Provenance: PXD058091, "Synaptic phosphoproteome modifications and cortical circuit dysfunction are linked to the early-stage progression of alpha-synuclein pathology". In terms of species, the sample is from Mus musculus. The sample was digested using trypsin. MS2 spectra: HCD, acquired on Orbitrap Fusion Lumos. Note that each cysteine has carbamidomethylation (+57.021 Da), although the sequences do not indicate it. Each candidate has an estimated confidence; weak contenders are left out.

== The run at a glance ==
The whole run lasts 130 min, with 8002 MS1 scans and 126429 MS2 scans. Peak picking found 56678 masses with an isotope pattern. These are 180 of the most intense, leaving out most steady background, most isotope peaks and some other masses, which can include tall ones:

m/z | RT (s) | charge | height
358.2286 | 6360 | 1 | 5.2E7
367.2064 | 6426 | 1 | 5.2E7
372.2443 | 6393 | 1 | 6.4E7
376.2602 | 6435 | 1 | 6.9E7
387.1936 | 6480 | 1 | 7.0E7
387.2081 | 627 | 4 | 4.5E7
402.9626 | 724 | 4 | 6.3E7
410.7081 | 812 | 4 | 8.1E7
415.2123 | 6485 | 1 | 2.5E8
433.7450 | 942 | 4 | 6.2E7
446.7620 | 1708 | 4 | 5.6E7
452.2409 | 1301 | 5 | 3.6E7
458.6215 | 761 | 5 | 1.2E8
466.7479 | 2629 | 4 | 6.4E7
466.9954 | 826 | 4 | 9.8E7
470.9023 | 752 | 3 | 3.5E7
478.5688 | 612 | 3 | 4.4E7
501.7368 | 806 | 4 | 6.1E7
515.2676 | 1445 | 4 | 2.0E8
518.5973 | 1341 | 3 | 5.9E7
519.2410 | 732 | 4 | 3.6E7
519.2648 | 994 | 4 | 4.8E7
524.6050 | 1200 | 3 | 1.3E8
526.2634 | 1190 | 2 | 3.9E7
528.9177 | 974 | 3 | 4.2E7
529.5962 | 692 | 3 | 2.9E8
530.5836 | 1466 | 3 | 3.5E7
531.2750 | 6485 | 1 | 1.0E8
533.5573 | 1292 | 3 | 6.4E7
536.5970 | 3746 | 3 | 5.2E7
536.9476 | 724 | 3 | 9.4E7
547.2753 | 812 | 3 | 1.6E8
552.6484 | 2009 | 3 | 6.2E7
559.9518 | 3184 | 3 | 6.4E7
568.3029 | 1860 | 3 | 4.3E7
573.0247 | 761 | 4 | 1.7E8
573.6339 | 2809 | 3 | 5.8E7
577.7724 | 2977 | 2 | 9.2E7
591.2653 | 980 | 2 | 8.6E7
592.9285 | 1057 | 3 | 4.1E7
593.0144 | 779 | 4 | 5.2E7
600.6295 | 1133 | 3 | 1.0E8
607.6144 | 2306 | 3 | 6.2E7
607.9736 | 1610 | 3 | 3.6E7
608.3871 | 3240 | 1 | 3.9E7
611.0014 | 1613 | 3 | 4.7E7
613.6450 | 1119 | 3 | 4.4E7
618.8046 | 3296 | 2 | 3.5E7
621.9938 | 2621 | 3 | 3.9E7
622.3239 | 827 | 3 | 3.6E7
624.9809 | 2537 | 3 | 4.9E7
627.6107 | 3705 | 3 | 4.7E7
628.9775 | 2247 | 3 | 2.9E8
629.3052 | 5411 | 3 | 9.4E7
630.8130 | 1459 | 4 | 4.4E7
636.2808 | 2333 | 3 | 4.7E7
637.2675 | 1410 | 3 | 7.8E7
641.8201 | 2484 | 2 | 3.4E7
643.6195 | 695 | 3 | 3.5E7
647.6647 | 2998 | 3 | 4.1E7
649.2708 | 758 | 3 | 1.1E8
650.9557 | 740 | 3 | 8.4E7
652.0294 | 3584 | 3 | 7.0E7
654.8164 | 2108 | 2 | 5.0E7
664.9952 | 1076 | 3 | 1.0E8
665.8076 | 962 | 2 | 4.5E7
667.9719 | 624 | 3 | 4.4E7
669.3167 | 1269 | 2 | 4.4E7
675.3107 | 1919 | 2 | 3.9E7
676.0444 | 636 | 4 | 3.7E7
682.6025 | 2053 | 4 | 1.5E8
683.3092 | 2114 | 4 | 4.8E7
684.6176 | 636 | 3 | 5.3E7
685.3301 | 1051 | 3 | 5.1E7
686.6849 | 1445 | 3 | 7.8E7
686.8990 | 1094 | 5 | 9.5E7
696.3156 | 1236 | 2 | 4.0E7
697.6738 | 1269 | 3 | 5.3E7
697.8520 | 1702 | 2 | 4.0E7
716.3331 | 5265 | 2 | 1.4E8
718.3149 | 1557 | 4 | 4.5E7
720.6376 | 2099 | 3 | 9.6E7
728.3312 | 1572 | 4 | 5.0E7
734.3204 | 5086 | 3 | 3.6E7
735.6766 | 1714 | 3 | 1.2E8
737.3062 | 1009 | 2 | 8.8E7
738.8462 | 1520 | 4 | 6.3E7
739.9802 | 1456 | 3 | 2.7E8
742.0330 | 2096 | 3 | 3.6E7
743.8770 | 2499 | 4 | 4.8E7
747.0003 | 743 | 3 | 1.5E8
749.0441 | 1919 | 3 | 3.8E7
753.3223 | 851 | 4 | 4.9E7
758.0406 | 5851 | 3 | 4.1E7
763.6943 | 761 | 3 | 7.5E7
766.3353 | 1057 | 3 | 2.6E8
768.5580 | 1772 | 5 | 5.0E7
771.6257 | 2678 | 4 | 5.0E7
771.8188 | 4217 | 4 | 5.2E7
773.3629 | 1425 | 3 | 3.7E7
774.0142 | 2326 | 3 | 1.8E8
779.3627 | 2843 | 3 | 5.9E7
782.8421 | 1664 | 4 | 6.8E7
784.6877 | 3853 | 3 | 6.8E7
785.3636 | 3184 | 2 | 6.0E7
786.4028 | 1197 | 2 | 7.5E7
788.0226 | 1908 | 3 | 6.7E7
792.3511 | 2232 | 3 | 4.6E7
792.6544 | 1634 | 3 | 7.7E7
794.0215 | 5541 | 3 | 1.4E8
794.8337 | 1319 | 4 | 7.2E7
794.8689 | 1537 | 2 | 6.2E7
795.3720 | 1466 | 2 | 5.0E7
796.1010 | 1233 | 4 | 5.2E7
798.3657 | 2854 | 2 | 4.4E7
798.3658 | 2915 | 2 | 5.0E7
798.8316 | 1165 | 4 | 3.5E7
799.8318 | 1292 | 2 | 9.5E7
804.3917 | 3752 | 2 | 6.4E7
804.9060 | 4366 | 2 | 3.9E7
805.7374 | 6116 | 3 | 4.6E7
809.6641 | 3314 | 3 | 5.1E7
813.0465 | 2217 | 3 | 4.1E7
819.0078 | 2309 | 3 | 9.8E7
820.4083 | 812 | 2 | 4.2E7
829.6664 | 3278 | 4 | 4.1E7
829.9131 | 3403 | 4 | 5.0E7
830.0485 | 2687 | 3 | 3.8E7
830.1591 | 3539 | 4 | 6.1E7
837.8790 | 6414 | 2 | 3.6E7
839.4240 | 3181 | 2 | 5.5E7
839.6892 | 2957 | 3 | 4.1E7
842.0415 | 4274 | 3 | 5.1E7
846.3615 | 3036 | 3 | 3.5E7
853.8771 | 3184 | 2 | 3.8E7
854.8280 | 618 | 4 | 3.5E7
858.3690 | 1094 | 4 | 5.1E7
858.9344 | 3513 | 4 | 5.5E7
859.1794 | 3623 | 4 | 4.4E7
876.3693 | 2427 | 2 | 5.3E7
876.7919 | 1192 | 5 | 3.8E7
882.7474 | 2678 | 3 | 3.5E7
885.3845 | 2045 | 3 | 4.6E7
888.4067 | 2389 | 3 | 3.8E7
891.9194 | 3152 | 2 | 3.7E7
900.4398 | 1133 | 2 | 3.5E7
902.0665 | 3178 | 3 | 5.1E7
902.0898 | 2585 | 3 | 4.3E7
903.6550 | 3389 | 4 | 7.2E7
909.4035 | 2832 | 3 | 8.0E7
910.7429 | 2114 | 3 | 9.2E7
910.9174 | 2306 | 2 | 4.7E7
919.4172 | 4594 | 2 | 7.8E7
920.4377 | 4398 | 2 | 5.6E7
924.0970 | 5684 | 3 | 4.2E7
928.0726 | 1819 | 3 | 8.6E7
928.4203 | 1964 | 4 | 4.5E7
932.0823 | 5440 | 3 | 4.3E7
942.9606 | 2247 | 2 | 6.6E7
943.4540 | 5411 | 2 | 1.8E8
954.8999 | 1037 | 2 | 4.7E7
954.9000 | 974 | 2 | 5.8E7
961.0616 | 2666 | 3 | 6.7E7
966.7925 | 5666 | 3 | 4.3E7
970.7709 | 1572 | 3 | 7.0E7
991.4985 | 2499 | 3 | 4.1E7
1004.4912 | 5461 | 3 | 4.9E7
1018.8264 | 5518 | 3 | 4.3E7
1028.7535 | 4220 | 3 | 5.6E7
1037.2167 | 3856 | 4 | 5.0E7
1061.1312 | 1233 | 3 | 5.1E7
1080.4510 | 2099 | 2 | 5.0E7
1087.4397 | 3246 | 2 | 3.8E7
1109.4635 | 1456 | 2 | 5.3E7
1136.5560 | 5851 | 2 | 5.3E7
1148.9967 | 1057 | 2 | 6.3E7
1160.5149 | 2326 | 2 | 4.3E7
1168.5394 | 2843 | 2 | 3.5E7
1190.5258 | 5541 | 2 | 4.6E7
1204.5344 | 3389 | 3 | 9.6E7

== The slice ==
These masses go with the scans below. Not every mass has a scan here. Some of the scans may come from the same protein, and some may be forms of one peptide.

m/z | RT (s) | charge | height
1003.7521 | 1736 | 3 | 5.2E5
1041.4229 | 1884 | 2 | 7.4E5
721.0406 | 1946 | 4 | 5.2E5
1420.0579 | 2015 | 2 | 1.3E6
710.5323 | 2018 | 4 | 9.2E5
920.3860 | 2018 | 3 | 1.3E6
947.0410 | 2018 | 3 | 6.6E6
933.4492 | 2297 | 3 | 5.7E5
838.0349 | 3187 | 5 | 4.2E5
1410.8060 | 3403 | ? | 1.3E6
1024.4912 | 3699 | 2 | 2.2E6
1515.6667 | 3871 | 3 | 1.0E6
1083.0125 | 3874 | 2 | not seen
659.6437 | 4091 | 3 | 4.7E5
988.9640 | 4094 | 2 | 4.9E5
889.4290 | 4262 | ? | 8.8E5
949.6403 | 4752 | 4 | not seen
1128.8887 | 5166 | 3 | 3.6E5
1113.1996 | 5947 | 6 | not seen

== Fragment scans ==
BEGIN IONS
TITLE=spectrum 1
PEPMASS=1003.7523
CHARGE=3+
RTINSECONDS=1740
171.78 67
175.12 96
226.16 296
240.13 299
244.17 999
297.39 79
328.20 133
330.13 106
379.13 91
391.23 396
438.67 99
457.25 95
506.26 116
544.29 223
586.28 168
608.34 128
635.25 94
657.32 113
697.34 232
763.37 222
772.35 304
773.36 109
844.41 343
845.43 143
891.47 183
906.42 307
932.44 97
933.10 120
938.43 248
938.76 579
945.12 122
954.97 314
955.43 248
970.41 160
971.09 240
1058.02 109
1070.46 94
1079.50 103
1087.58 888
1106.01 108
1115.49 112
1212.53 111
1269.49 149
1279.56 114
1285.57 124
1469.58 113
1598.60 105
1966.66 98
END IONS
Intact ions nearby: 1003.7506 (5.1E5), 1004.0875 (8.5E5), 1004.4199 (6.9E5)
Shortlist:
1) KGAAEEADS[Phospho]EDS[Phospho]DAEEKPVKQEDFPK, probability 0.99
Fragment matches:
226.16  y2-H2O
240.13  b3-NH3
244.17  y2
328.20  b4
391.23  y3
457.25  b5
506.26  y4
544.29  y9++
586.28  b6
608.34  y10++
657.32  b7
763.37  y6
772.35  b8
891.47  y7
970.41  b10-H3PO4
971.09  prec-H3PO4+++
1070.46  y18-H3PO4++
1087.58  y9

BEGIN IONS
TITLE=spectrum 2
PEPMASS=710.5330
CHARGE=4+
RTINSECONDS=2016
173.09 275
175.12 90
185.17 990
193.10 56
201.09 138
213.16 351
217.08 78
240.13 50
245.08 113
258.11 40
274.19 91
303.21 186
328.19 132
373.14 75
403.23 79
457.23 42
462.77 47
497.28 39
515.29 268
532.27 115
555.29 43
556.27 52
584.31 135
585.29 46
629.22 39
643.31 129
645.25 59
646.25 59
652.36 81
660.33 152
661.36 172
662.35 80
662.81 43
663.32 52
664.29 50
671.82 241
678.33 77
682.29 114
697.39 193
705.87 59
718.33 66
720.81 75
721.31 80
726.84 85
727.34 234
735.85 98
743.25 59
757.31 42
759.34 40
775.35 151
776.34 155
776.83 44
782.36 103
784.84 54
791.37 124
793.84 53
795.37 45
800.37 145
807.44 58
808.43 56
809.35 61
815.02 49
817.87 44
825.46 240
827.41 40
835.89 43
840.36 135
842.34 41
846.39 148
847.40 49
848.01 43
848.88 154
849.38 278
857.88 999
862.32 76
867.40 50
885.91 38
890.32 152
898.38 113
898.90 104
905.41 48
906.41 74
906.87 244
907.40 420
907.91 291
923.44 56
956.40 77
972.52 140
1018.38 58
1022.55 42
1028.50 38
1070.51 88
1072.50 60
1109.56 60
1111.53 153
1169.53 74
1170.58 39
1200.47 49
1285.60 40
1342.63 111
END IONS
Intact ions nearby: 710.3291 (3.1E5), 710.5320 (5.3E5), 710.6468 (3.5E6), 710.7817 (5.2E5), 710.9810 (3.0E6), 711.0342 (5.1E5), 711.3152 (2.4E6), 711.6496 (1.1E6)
Shortlist:
1) AEGYEKT[Phospho]DDVS[Phospho]EKTS[Phospho]LADQEEVR, probability 0.20
2) AEGYEKTDDVS[Phospho]EKT[Phospho]S[Phospho]LADQEEVR, probability 0.15
3) AEGY[Phospho]EKT[Phospho]DDVSEKTS[Phospho]LADQEEVR, probability 0.10
4) AEGY[Phospho]EKT[Phospho]DDVS[Phospho]EKTSLADQEEVR, probability 0.10
Localization is not certain.
Fragment matches, assuming the first:
173.09  a2
175.12  y1
201.09  b2
258.11  b3
274.19  y2
403.23  y3
532.27  y4
643.31  y5-NH3
660.33  y5
775.35  y6
846.39  y7
1028.50  y9-H3PO4

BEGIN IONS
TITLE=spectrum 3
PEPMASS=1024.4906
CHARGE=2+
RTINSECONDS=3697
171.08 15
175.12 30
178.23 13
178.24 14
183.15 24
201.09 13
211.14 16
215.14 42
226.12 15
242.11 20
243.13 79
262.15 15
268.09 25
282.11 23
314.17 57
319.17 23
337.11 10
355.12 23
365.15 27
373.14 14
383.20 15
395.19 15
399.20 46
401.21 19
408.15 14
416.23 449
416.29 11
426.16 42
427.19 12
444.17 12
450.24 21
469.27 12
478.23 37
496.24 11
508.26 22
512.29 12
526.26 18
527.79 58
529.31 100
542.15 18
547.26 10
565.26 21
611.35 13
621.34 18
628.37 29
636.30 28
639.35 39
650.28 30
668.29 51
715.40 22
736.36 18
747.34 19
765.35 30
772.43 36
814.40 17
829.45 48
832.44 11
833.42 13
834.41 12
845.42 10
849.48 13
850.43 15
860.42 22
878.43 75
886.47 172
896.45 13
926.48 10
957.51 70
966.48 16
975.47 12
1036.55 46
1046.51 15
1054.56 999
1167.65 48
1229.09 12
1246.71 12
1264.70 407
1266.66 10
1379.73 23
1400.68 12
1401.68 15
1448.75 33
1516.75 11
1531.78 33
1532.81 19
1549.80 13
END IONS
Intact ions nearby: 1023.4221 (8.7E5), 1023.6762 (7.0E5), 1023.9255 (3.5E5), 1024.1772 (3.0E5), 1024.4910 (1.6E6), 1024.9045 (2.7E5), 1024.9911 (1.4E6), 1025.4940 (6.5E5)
Shortlist:
1) LEASTS[Phospho]DPLPAGGGSVLPGSR, probability 0.75
2) LEAST[Phospho]SDPLPAGGGSVLPGSR, probability 0.20
Localization is not certain.
Fragment matches, assuming the first:
175.12  y1
183.15  internal-PL-CO
201.09  internal-EA
211.14  internal-PL
215.14  a2
226.12  internal-PAG
242.11  internal-PGS
243.13  b2
262.15  y2
314.17  b3
319.17  y3
383.20  b4-H2O
399.20  y4-NH3
401.21  b4
416.23  y4
427.19  internal-PAGGGS
512.29  y5-NH3
527.79  y12++
529.31  y5
611.35  y6-NH3
628.37  y6
715.40  y7
772.43  y8
829.45  y9
886.47  y10
957.51  y11
1036.55  y12-H2O
1054.56  y12
1167.65  y13
1264.70  y14
1379.73  y15
1448.75  y16-H3PO4
1549.80  y17-H3PO4

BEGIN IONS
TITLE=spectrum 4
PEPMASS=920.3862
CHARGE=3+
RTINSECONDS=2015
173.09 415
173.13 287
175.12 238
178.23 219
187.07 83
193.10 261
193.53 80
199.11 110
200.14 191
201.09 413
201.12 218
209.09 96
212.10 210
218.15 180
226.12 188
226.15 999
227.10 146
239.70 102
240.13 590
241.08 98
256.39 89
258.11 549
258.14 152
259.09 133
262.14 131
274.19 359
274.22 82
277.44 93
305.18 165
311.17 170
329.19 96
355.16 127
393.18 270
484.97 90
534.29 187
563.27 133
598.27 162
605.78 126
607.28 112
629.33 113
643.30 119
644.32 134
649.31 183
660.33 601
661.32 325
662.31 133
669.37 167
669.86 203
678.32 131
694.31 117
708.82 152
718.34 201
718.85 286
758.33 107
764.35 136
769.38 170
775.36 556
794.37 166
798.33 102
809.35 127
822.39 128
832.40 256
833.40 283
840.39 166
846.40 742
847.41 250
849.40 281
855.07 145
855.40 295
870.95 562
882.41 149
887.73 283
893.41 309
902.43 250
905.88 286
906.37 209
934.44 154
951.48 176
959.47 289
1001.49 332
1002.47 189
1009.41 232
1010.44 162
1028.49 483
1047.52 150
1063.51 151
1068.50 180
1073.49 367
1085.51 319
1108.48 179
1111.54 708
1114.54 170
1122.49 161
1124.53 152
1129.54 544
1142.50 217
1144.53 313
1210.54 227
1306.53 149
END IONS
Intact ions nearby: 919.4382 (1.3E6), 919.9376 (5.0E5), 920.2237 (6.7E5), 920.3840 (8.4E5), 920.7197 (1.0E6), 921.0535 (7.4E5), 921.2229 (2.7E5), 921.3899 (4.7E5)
Shortlist:
1) AEGYEKTDDVS[Phospho]EKTS[Phospho]LADQEEVR, probability 0.90
2) AEGYEKTDDVS[Phospho]EKT[Phospho]SLADQEEVR, probability 0.05
Localization is not certain.
Fragment matches, assuming the first:
173.09  a2
175.12  y1
201.09  b2
258.11  b3
274.19  y2
660.33  y5
758.33  y6-NH3
775.36  y6
846.40  y7
887.73  prec-H3PO4+++
959.47  y8
1009.41  b9
1028.49  y9-H3PO4
1108.48  b10
1129.54  y10-H3PO4

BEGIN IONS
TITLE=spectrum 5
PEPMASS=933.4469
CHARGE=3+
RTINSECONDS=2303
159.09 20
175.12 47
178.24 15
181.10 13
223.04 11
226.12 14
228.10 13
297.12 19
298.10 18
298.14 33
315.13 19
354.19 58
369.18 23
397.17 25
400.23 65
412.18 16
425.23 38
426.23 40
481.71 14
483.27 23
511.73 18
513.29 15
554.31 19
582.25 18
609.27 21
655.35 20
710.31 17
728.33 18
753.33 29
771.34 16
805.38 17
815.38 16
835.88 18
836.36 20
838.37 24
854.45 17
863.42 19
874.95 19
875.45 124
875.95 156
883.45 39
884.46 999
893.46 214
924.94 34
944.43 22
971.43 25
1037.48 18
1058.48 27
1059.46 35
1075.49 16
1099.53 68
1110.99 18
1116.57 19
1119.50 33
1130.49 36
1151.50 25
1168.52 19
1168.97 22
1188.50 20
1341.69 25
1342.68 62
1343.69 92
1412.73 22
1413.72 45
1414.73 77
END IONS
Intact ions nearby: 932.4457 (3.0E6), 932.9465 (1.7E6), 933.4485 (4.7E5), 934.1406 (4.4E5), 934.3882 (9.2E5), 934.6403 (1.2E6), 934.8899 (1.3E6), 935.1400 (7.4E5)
Shortlist: none found

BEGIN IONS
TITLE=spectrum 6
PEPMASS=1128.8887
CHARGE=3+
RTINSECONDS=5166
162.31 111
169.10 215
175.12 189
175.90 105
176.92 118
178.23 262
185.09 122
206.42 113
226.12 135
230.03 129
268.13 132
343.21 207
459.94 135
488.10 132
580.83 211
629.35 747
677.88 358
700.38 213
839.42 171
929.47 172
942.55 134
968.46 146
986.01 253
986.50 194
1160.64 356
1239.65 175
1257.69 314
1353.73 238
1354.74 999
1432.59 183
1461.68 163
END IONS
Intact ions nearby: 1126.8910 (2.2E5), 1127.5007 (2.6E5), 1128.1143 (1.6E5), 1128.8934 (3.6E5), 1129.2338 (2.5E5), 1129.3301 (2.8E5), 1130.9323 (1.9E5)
Shortlist:
1) APPSPHIAPS[Phospho]PWGPSSPTGQPPPGAQSSVVIFR isolated at M+1, probability 0.25
2) APPSPHIAPSPWGPSS[Phospho]PTGQPPPGAQSSVVIFR isolated at M+1, probability 0.15
3) APPSPHIAPS[Phospho]PWGPSSPTGQ[Deamidated]PPPGAQSSVVIFR, probability 0.10
Fragment matches, assuming the first:
169.10  b2
175.12  y1
185.09  internal-PS
226.12  internal-QP
580.83  y11++
629.35  y12++
677.88  y13++
700.38  b7
1160.64  y11
1257.69  y12
1354.74  y13

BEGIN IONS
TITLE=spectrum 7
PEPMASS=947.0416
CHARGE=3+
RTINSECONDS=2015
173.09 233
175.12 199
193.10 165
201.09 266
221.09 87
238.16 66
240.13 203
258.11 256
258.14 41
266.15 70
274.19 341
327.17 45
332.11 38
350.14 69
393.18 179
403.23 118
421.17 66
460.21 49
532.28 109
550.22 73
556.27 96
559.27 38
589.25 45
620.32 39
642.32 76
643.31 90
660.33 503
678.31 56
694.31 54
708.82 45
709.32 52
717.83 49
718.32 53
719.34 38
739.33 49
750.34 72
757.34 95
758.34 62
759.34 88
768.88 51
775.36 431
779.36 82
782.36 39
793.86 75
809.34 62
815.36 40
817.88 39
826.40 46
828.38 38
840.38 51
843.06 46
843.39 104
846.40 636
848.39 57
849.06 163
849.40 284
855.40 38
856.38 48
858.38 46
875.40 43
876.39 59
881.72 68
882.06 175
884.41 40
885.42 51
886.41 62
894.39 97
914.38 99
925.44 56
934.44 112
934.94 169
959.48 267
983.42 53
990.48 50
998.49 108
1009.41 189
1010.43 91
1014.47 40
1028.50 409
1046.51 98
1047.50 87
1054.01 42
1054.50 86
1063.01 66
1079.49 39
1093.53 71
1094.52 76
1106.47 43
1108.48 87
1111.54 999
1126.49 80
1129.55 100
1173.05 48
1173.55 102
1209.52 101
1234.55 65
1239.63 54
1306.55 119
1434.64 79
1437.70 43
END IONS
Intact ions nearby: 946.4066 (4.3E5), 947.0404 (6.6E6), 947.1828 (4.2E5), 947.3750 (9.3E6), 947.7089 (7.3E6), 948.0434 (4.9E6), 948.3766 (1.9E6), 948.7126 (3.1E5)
Relative to scan 4, this peptide measures about 79.97 Da heavier. The peaks in common include that scan's b9, b10, y1, y2, y5, y6, y7 and y8.
Shortlist:
1) AEGYEKTDDVS[Phospho]EKT[Phospho]S[Phospho]LADQEEVR, probability 0.85
Fragment matches:
173.09  a2
175.12  y1
193.10  internal-GY-CO
201.09  b2
221.09  internal-GY
240.13  internal-EK-H2O
258.11  b3
258.14  internal-EK
274.19  y2
350.14  internal-EGY
393.18  a4
403.23  y3
421.17  b4
460.21  internal-KTDD
532.28  y4
550.22  b5
589.25  b11-H3PO4++
642.32  y5-H2O
643.31  y5-NH3
660.33  y5
678.31  b6
717.83  b13-H3PO4++
757.34  y6-H2O
758.34  y6-NH3
775.36  y6
779.36  b7
828.38  y7-H2O
846.40  y7
894.39  b8
914.38  prec-H3PO4+++
959.48  y8
1009.41  b9
1028.50  y9-H3PO4
1108.48  b10
1126.49  y9
1209.52  y10-H3PO4
1306.55  b12-H3PO4
1434.64  b13-H3PO4

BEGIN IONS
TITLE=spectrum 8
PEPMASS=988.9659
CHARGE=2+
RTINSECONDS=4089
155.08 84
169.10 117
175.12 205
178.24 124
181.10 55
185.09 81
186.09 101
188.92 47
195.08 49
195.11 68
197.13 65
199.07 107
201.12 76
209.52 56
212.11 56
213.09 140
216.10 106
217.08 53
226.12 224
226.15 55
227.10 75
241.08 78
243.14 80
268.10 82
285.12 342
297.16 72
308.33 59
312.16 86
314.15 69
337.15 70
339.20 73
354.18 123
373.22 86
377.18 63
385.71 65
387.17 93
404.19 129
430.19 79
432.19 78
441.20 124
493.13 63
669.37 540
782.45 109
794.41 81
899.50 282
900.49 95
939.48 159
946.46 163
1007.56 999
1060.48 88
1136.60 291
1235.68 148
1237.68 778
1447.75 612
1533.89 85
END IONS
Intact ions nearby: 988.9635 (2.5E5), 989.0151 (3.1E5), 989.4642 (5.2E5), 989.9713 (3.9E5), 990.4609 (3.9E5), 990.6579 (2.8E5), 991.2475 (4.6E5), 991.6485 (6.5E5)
Shortlist:
1) SQS[Phospho]FPDVEPQLPQAPTR, probability 0.95
Fragment matches:
169.10  internal-AP
175.12  y1
185.09  internal-PD-CO
199.07  b2-NH3
213.09  internal-PD
216.10  b2
226.12  internal-PQ
227.10  internal-EP
285.12  b3-H3PO4
297.16  internal-PQA
312.16  internal-PDV
339.20  internal-PQL
373.22  y3
432.19  b4-H3PO4
441.20  internal-PDVE
669.37  y6
782.45  y7
1007.56  y9
1136.60  y10
1235.68  y11
1447.75  y13

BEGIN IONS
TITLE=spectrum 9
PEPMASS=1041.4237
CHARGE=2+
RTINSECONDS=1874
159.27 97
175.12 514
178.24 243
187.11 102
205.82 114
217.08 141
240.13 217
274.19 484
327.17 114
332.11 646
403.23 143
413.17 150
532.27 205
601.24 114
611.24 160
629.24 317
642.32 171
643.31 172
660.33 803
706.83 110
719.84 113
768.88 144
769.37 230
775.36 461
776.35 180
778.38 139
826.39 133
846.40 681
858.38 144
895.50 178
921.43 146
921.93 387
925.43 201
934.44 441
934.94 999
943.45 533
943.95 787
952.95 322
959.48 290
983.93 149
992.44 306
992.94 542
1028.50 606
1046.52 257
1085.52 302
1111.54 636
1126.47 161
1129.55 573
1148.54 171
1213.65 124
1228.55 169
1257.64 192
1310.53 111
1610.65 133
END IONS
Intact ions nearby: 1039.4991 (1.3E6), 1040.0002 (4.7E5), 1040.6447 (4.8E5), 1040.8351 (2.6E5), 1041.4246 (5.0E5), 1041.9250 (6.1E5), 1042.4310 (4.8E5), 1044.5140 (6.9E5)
Compared with scan 4, this peptide measures about 677.30 Da lighter. Recurring here: scan 4's y1, y2, y5, y6, y7 and y8. Moved by the same mass: scan 4's b9 to 332.11 (b3 here).
Shortlist:
1) TDDVS[Phospho]EKTS[Phospho]LADQEEVR, probability 0.95
Fragment matches:
175.12  y1
217.08  b2
274.19  y2
332.11  b3
403.23  y3
413.17  b4-H2O
532.27  y4
629.24  b6-H3PO4
642.32  y5-H2O
660.33  y5
775.36  y6
846.40  y7
858.38  b8-H3PO4
959.48  y8
992.44  prec-H3PO4++
992.94  prec-H3PO4++ isotope
1028.50  y9-H3PO4
1126.47  y9
1129.55  y10-H3PO4
1257.64  y11-H3PO4

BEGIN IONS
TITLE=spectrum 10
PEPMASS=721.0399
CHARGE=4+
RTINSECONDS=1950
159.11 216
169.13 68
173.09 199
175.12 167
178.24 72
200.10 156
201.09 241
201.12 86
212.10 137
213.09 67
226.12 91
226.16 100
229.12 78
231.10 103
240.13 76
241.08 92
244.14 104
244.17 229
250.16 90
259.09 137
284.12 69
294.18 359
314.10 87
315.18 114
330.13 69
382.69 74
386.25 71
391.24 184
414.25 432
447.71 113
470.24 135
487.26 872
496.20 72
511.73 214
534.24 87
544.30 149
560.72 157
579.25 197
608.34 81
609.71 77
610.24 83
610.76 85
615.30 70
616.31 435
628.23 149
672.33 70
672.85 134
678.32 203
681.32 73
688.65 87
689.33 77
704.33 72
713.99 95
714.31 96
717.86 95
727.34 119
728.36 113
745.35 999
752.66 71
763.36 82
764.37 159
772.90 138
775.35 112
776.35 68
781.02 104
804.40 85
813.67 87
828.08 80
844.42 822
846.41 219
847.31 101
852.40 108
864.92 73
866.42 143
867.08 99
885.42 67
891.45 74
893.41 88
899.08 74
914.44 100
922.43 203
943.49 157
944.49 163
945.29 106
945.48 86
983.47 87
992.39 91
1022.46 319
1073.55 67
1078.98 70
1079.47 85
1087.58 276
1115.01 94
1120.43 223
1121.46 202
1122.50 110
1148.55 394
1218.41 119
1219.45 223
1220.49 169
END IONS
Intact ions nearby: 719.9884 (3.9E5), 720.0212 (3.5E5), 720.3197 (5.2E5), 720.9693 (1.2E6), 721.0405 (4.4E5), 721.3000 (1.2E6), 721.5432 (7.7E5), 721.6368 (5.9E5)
Relative to scan 1, this peptide measures about 128.10 Da lighter. Shared peaks include scan 1's y2, y3, y6, y9, y9++ and y10++.
Shortlist:
1) GAAEEADS[Phospho]EDS[Phospho]DAEEKPVKQEDFPK, probability 0.90
Fragment matches:
200.10  b3
226.16  y2-H2O
244.17  y2
391.24  y3
544.30  y9++
608.34  y10++
745.35  y6-H2O
763.36  y6
772.90  y13++
864.92  y15-H3PO4++
922.43  y16-H3PO4++
1087.58  y9

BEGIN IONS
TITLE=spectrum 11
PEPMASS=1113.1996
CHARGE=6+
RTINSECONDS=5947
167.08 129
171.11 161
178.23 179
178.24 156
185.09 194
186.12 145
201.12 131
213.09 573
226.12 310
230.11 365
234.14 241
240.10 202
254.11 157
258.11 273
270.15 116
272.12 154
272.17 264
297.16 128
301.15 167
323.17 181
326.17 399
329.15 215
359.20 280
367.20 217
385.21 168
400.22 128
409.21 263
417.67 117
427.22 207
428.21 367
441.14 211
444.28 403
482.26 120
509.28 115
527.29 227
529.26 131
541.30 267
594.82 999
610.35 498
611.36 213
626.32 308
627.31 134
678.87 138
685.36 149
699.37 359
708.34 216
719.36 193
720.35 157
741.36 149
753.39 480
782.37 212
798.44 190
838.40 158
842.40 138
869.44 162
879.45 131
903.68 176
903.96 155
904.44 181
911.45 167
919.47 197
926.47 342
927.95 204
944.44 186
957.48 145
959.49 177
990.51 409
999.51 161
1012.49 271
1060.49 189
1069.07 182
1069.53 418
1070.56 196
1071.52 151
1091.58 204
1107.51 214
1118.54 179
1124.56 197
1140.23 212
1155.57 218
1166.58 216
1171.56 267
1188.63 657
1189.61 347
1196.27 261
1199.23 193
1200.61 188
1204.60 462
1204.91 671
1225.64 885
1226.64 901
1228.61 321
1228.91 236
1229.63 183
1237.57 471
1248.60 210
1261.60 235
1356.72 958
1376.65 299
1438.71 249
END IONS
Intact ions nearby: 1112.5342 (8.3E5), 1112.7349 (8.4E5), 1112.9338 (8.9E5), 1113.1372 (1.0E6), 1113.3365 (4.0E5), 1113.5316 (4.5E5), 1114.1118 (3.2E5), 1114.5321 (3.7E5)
Shortlist: no reliable match

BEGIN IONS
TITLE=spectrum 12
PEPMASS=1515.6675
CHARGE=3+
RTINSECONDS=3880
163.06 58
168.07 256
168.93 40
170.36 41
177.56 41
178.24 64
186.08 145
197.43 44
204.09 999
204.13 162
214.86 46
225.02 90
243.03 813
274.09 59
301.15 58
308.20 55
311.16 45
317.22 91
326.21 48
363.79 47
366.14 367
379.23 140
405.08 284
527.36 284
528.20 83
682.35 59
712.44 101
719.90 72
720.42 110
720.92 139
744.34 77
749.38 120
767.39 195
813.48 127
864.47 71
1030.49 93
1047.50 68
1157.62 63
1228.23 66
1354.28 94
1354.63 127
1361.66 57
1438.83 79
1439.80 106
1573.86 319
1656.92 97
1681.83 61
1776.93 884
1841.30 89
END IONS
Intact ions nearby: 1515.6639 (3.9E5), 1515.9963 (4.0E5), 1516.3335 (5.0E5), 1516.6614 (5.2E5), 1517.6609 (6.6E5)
Shortlist:
1) GVFITNETGQPLIGK with an N-glycan of about 2969 Da, composition not settled, taking the precursor as the M+2 isotope peak, probability 0.90
Fragment matches:
168.07  ox HexNAc-2H2O
186.08  ox HexNAc-H2O
204.09  ox HexNAc
204.13  y2
317.22  y3
366.14  ox HexHexNAc
527.36  y5
528.20  ox Hex2HexNAc
712.44  y7
744.34  b7-NH3
813.48  y8
1030.49  b10-NH3
1047.50  b10
1157.62  y11
1573.86  Y0
1776.93  Y1

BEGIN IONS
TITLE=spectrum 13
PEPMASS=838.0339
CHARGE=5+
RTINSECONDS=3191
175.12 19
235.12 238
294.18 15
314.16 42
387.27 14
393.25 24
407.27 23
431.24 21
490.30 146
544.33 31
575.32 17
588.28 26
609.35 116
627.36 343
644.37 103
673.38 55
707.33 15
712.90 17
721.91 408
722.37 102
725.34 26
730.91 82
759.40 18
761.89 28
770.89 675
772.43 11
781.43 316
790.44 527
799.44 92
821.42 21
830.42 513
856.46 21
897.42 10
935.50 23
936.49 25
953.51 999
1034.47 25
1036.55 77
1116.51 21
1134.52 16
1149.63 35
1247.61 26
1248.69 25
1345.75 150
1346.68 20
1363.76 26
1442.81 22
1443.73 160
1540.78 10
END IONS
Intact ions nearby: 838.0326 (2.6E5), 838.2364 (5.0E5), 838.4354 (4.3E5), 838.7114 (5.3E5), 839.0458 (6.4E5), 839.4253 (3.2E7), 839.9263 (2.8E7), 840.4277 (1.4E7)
Shortlist: unknown

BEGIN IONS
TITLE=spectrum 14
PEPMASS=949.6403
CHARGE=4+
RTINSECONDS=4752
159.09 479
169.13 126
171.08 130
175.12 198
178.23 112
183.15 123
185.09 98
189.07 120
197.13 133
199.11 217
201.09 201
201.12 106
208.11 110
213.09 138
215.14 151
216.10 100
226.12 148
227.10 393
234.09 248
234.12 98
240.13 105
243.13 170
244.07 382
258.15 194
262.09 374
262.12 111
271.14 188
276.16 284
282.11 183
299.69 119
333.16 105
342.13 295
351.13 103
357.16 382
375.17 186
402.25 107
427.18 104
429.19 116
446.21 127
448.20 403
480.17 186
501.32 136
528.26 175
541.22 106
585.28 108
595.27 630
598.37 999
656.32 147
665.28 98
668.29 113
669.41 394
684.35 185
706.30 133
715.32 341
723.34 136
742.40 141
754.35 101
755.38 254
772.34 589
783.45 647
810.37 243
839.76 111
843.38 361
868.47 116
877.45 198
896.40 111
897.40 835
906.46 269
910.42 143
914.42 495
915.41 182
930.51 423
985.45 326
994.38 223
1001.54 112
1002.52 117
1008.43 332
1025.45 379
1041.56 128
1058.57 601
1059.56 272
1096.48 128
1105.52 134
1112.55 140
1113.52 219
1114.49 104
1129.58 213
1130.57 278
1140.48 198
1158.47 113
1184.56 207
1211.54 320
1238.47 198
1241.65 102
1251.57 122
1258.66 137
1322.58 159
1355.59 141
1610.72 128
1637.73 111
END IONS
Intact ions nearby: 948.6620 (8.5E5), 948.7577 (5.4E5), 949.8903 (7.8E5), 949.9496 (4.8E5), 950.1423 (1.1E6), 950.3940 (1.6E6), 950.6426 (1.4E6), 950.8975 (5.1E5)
Shortlist:
1) CTIAGVAYGHVPEPEDYGCS[Phospho]PDEWQSSQFGDEK, probability 0.45
2) CTIAGVAY[Phospho]GHVPEPEDYGCSPDEWQSSQFGDEK, probability 0.25
3) CTIAGVAYGHVPEPEDY[Phospho]GCSPDEWQSSQFGDEK, probability 0.15
Localization is not certain.
Fragment matches, assuming the first:
159.09  imm. W
234.09  a2
244.07  b2-H2O
258.15  y2-H2O
262.09  b2
276.16  y2
333.16  internal-QFG
342.13  internal-PED
357.16  b3-H2O
375.17  b3
429.19  internal-AYGH
446.21  b4
448.20  y4
595.27  y5
706.30  y6-NH3
723.34  y6
810.37  y7
897.40  y8
1008.43  y9-NH3
1025.45  y9
1211.54  y10
1322.58  y11-H2O

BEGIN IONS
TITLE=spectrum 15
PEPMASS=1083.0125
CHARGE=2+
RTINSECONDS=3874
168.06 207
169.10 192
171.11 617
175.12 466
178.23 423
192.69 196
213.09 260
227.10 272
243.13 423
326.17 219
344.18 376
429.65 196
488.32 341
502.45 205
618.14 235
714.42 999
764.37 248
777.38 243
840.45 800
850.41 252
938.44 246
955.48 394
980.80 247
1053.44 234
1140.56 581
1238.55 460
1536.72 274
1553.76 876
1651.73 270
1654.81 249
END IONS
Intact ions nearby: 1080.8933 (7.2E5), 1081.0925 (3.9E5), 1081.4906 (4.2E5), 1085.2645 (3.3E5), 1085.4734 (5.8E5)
Shortlist:
1) AVLETPSTQGQDGS[Phospho]PESLIR, probability 0.90
Fragment matches:
171.11  b2
175.12  y1
227.10  internal-PE
243.13  internal-LE
326.17  internal-LET-H2O
344.18  internal-LET
488.32  y4
714.42  y6
777.38  y15-H3PO4++
840.45  y8-H3PO4
938.44  y8
955.48  y9-H3PO4
1140.56  y11-H3PO4
1238.55  y11
1553.76  y15-H3PO4
1651.73  y15
1654.81  y16-H3PO4

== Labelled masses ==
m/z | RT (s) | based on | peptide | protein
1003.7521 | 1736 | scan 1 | KGAAEEADS[Phospho]EDS[Phospho]DAEEKPVKQEDFPK | Tfip11
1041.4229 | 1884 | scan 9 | TDDVS[Phospho]EKTS[Phospho]LADQEEVR | Atp8a1
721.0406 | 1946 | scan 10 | GAAEEADS[Phospho]EDS[Phospho]DAEEKPVKQEDFPK | Tfip11
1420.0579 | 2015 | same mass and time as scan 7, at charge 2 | AEGYEKTDDVS[Phospho]EKT[Phospho]S[Phospho]LADQEEVR | Atp8a1
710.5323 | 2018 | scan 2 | AEGYEKT[Phospho]DDVS[Phospho]EKTS[Phospho]LADQEEVR (only a guess) | Atp8a1, if the peptide is right
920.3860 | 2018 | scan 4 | AEGYEKTDDVS[Phospho]EKTS[Phospho]LADQEEVR (site uncertain) | Atp8a1
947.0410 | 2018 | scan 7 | AEGYEKTDDVS[Phospho]EKT[Phospho]S[Phospho]LADQEEVR | Atp8a1
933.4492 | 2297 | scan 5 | unknown | -
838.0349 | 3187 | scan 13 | unknown | -
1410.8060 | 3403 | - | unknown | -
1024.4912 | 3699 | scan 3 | LEASTS[Phospho]DPLPAGGGSVLPGSR (site uncertain) | Psd
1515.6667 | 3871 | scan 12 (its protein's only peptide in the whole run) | GVFITNETGQPLIGK, glycosylated (about 2969 Da of glycan, composition uncertain), taking the precursor as the M+2 isotope peak | Gaa (rests on one peptide)
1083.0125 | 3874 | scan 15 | AVLETPSTQGQDGS[Phospho]PESLIR | Cul9
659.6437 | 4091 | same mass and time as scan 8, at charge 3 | SQS[Phospho]FPDVEPQLPQAPTR | Tns1
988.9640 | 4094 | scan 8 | SQS[Phospho]FPDVEPQLPQAPTR | Tns1
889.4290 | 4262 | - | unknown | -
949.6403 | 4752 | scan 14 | CTIAGVAYGHVPEPEDYGCS[Phospho]PDEWQSSQFGDEK (site uncertain) | Atp8a1
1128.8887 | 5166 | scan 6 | APPSPHIAPS[Phospho]PWGPSSPTGQPPPGAQSSVVIFR isolated at M+1 (only a guess) | Psd, if the peptide is right
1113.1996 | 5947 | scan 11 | unknown | -

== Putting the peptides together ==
- Scans 1 and 10: 2 peptides of Tuftelin-interacting protein 11 (Tfip11, Q9ERA6). These scans cover residues 88-113 of its 838 residues.
- Scans 4, 7, 9 and 14: 3 peptides of Phospholipid-transporting ATPase IA (Atp8a1, P70704). These scans cover residues 15-37 and 424-456 of its 1164 residues. Scan 2 may belong here too.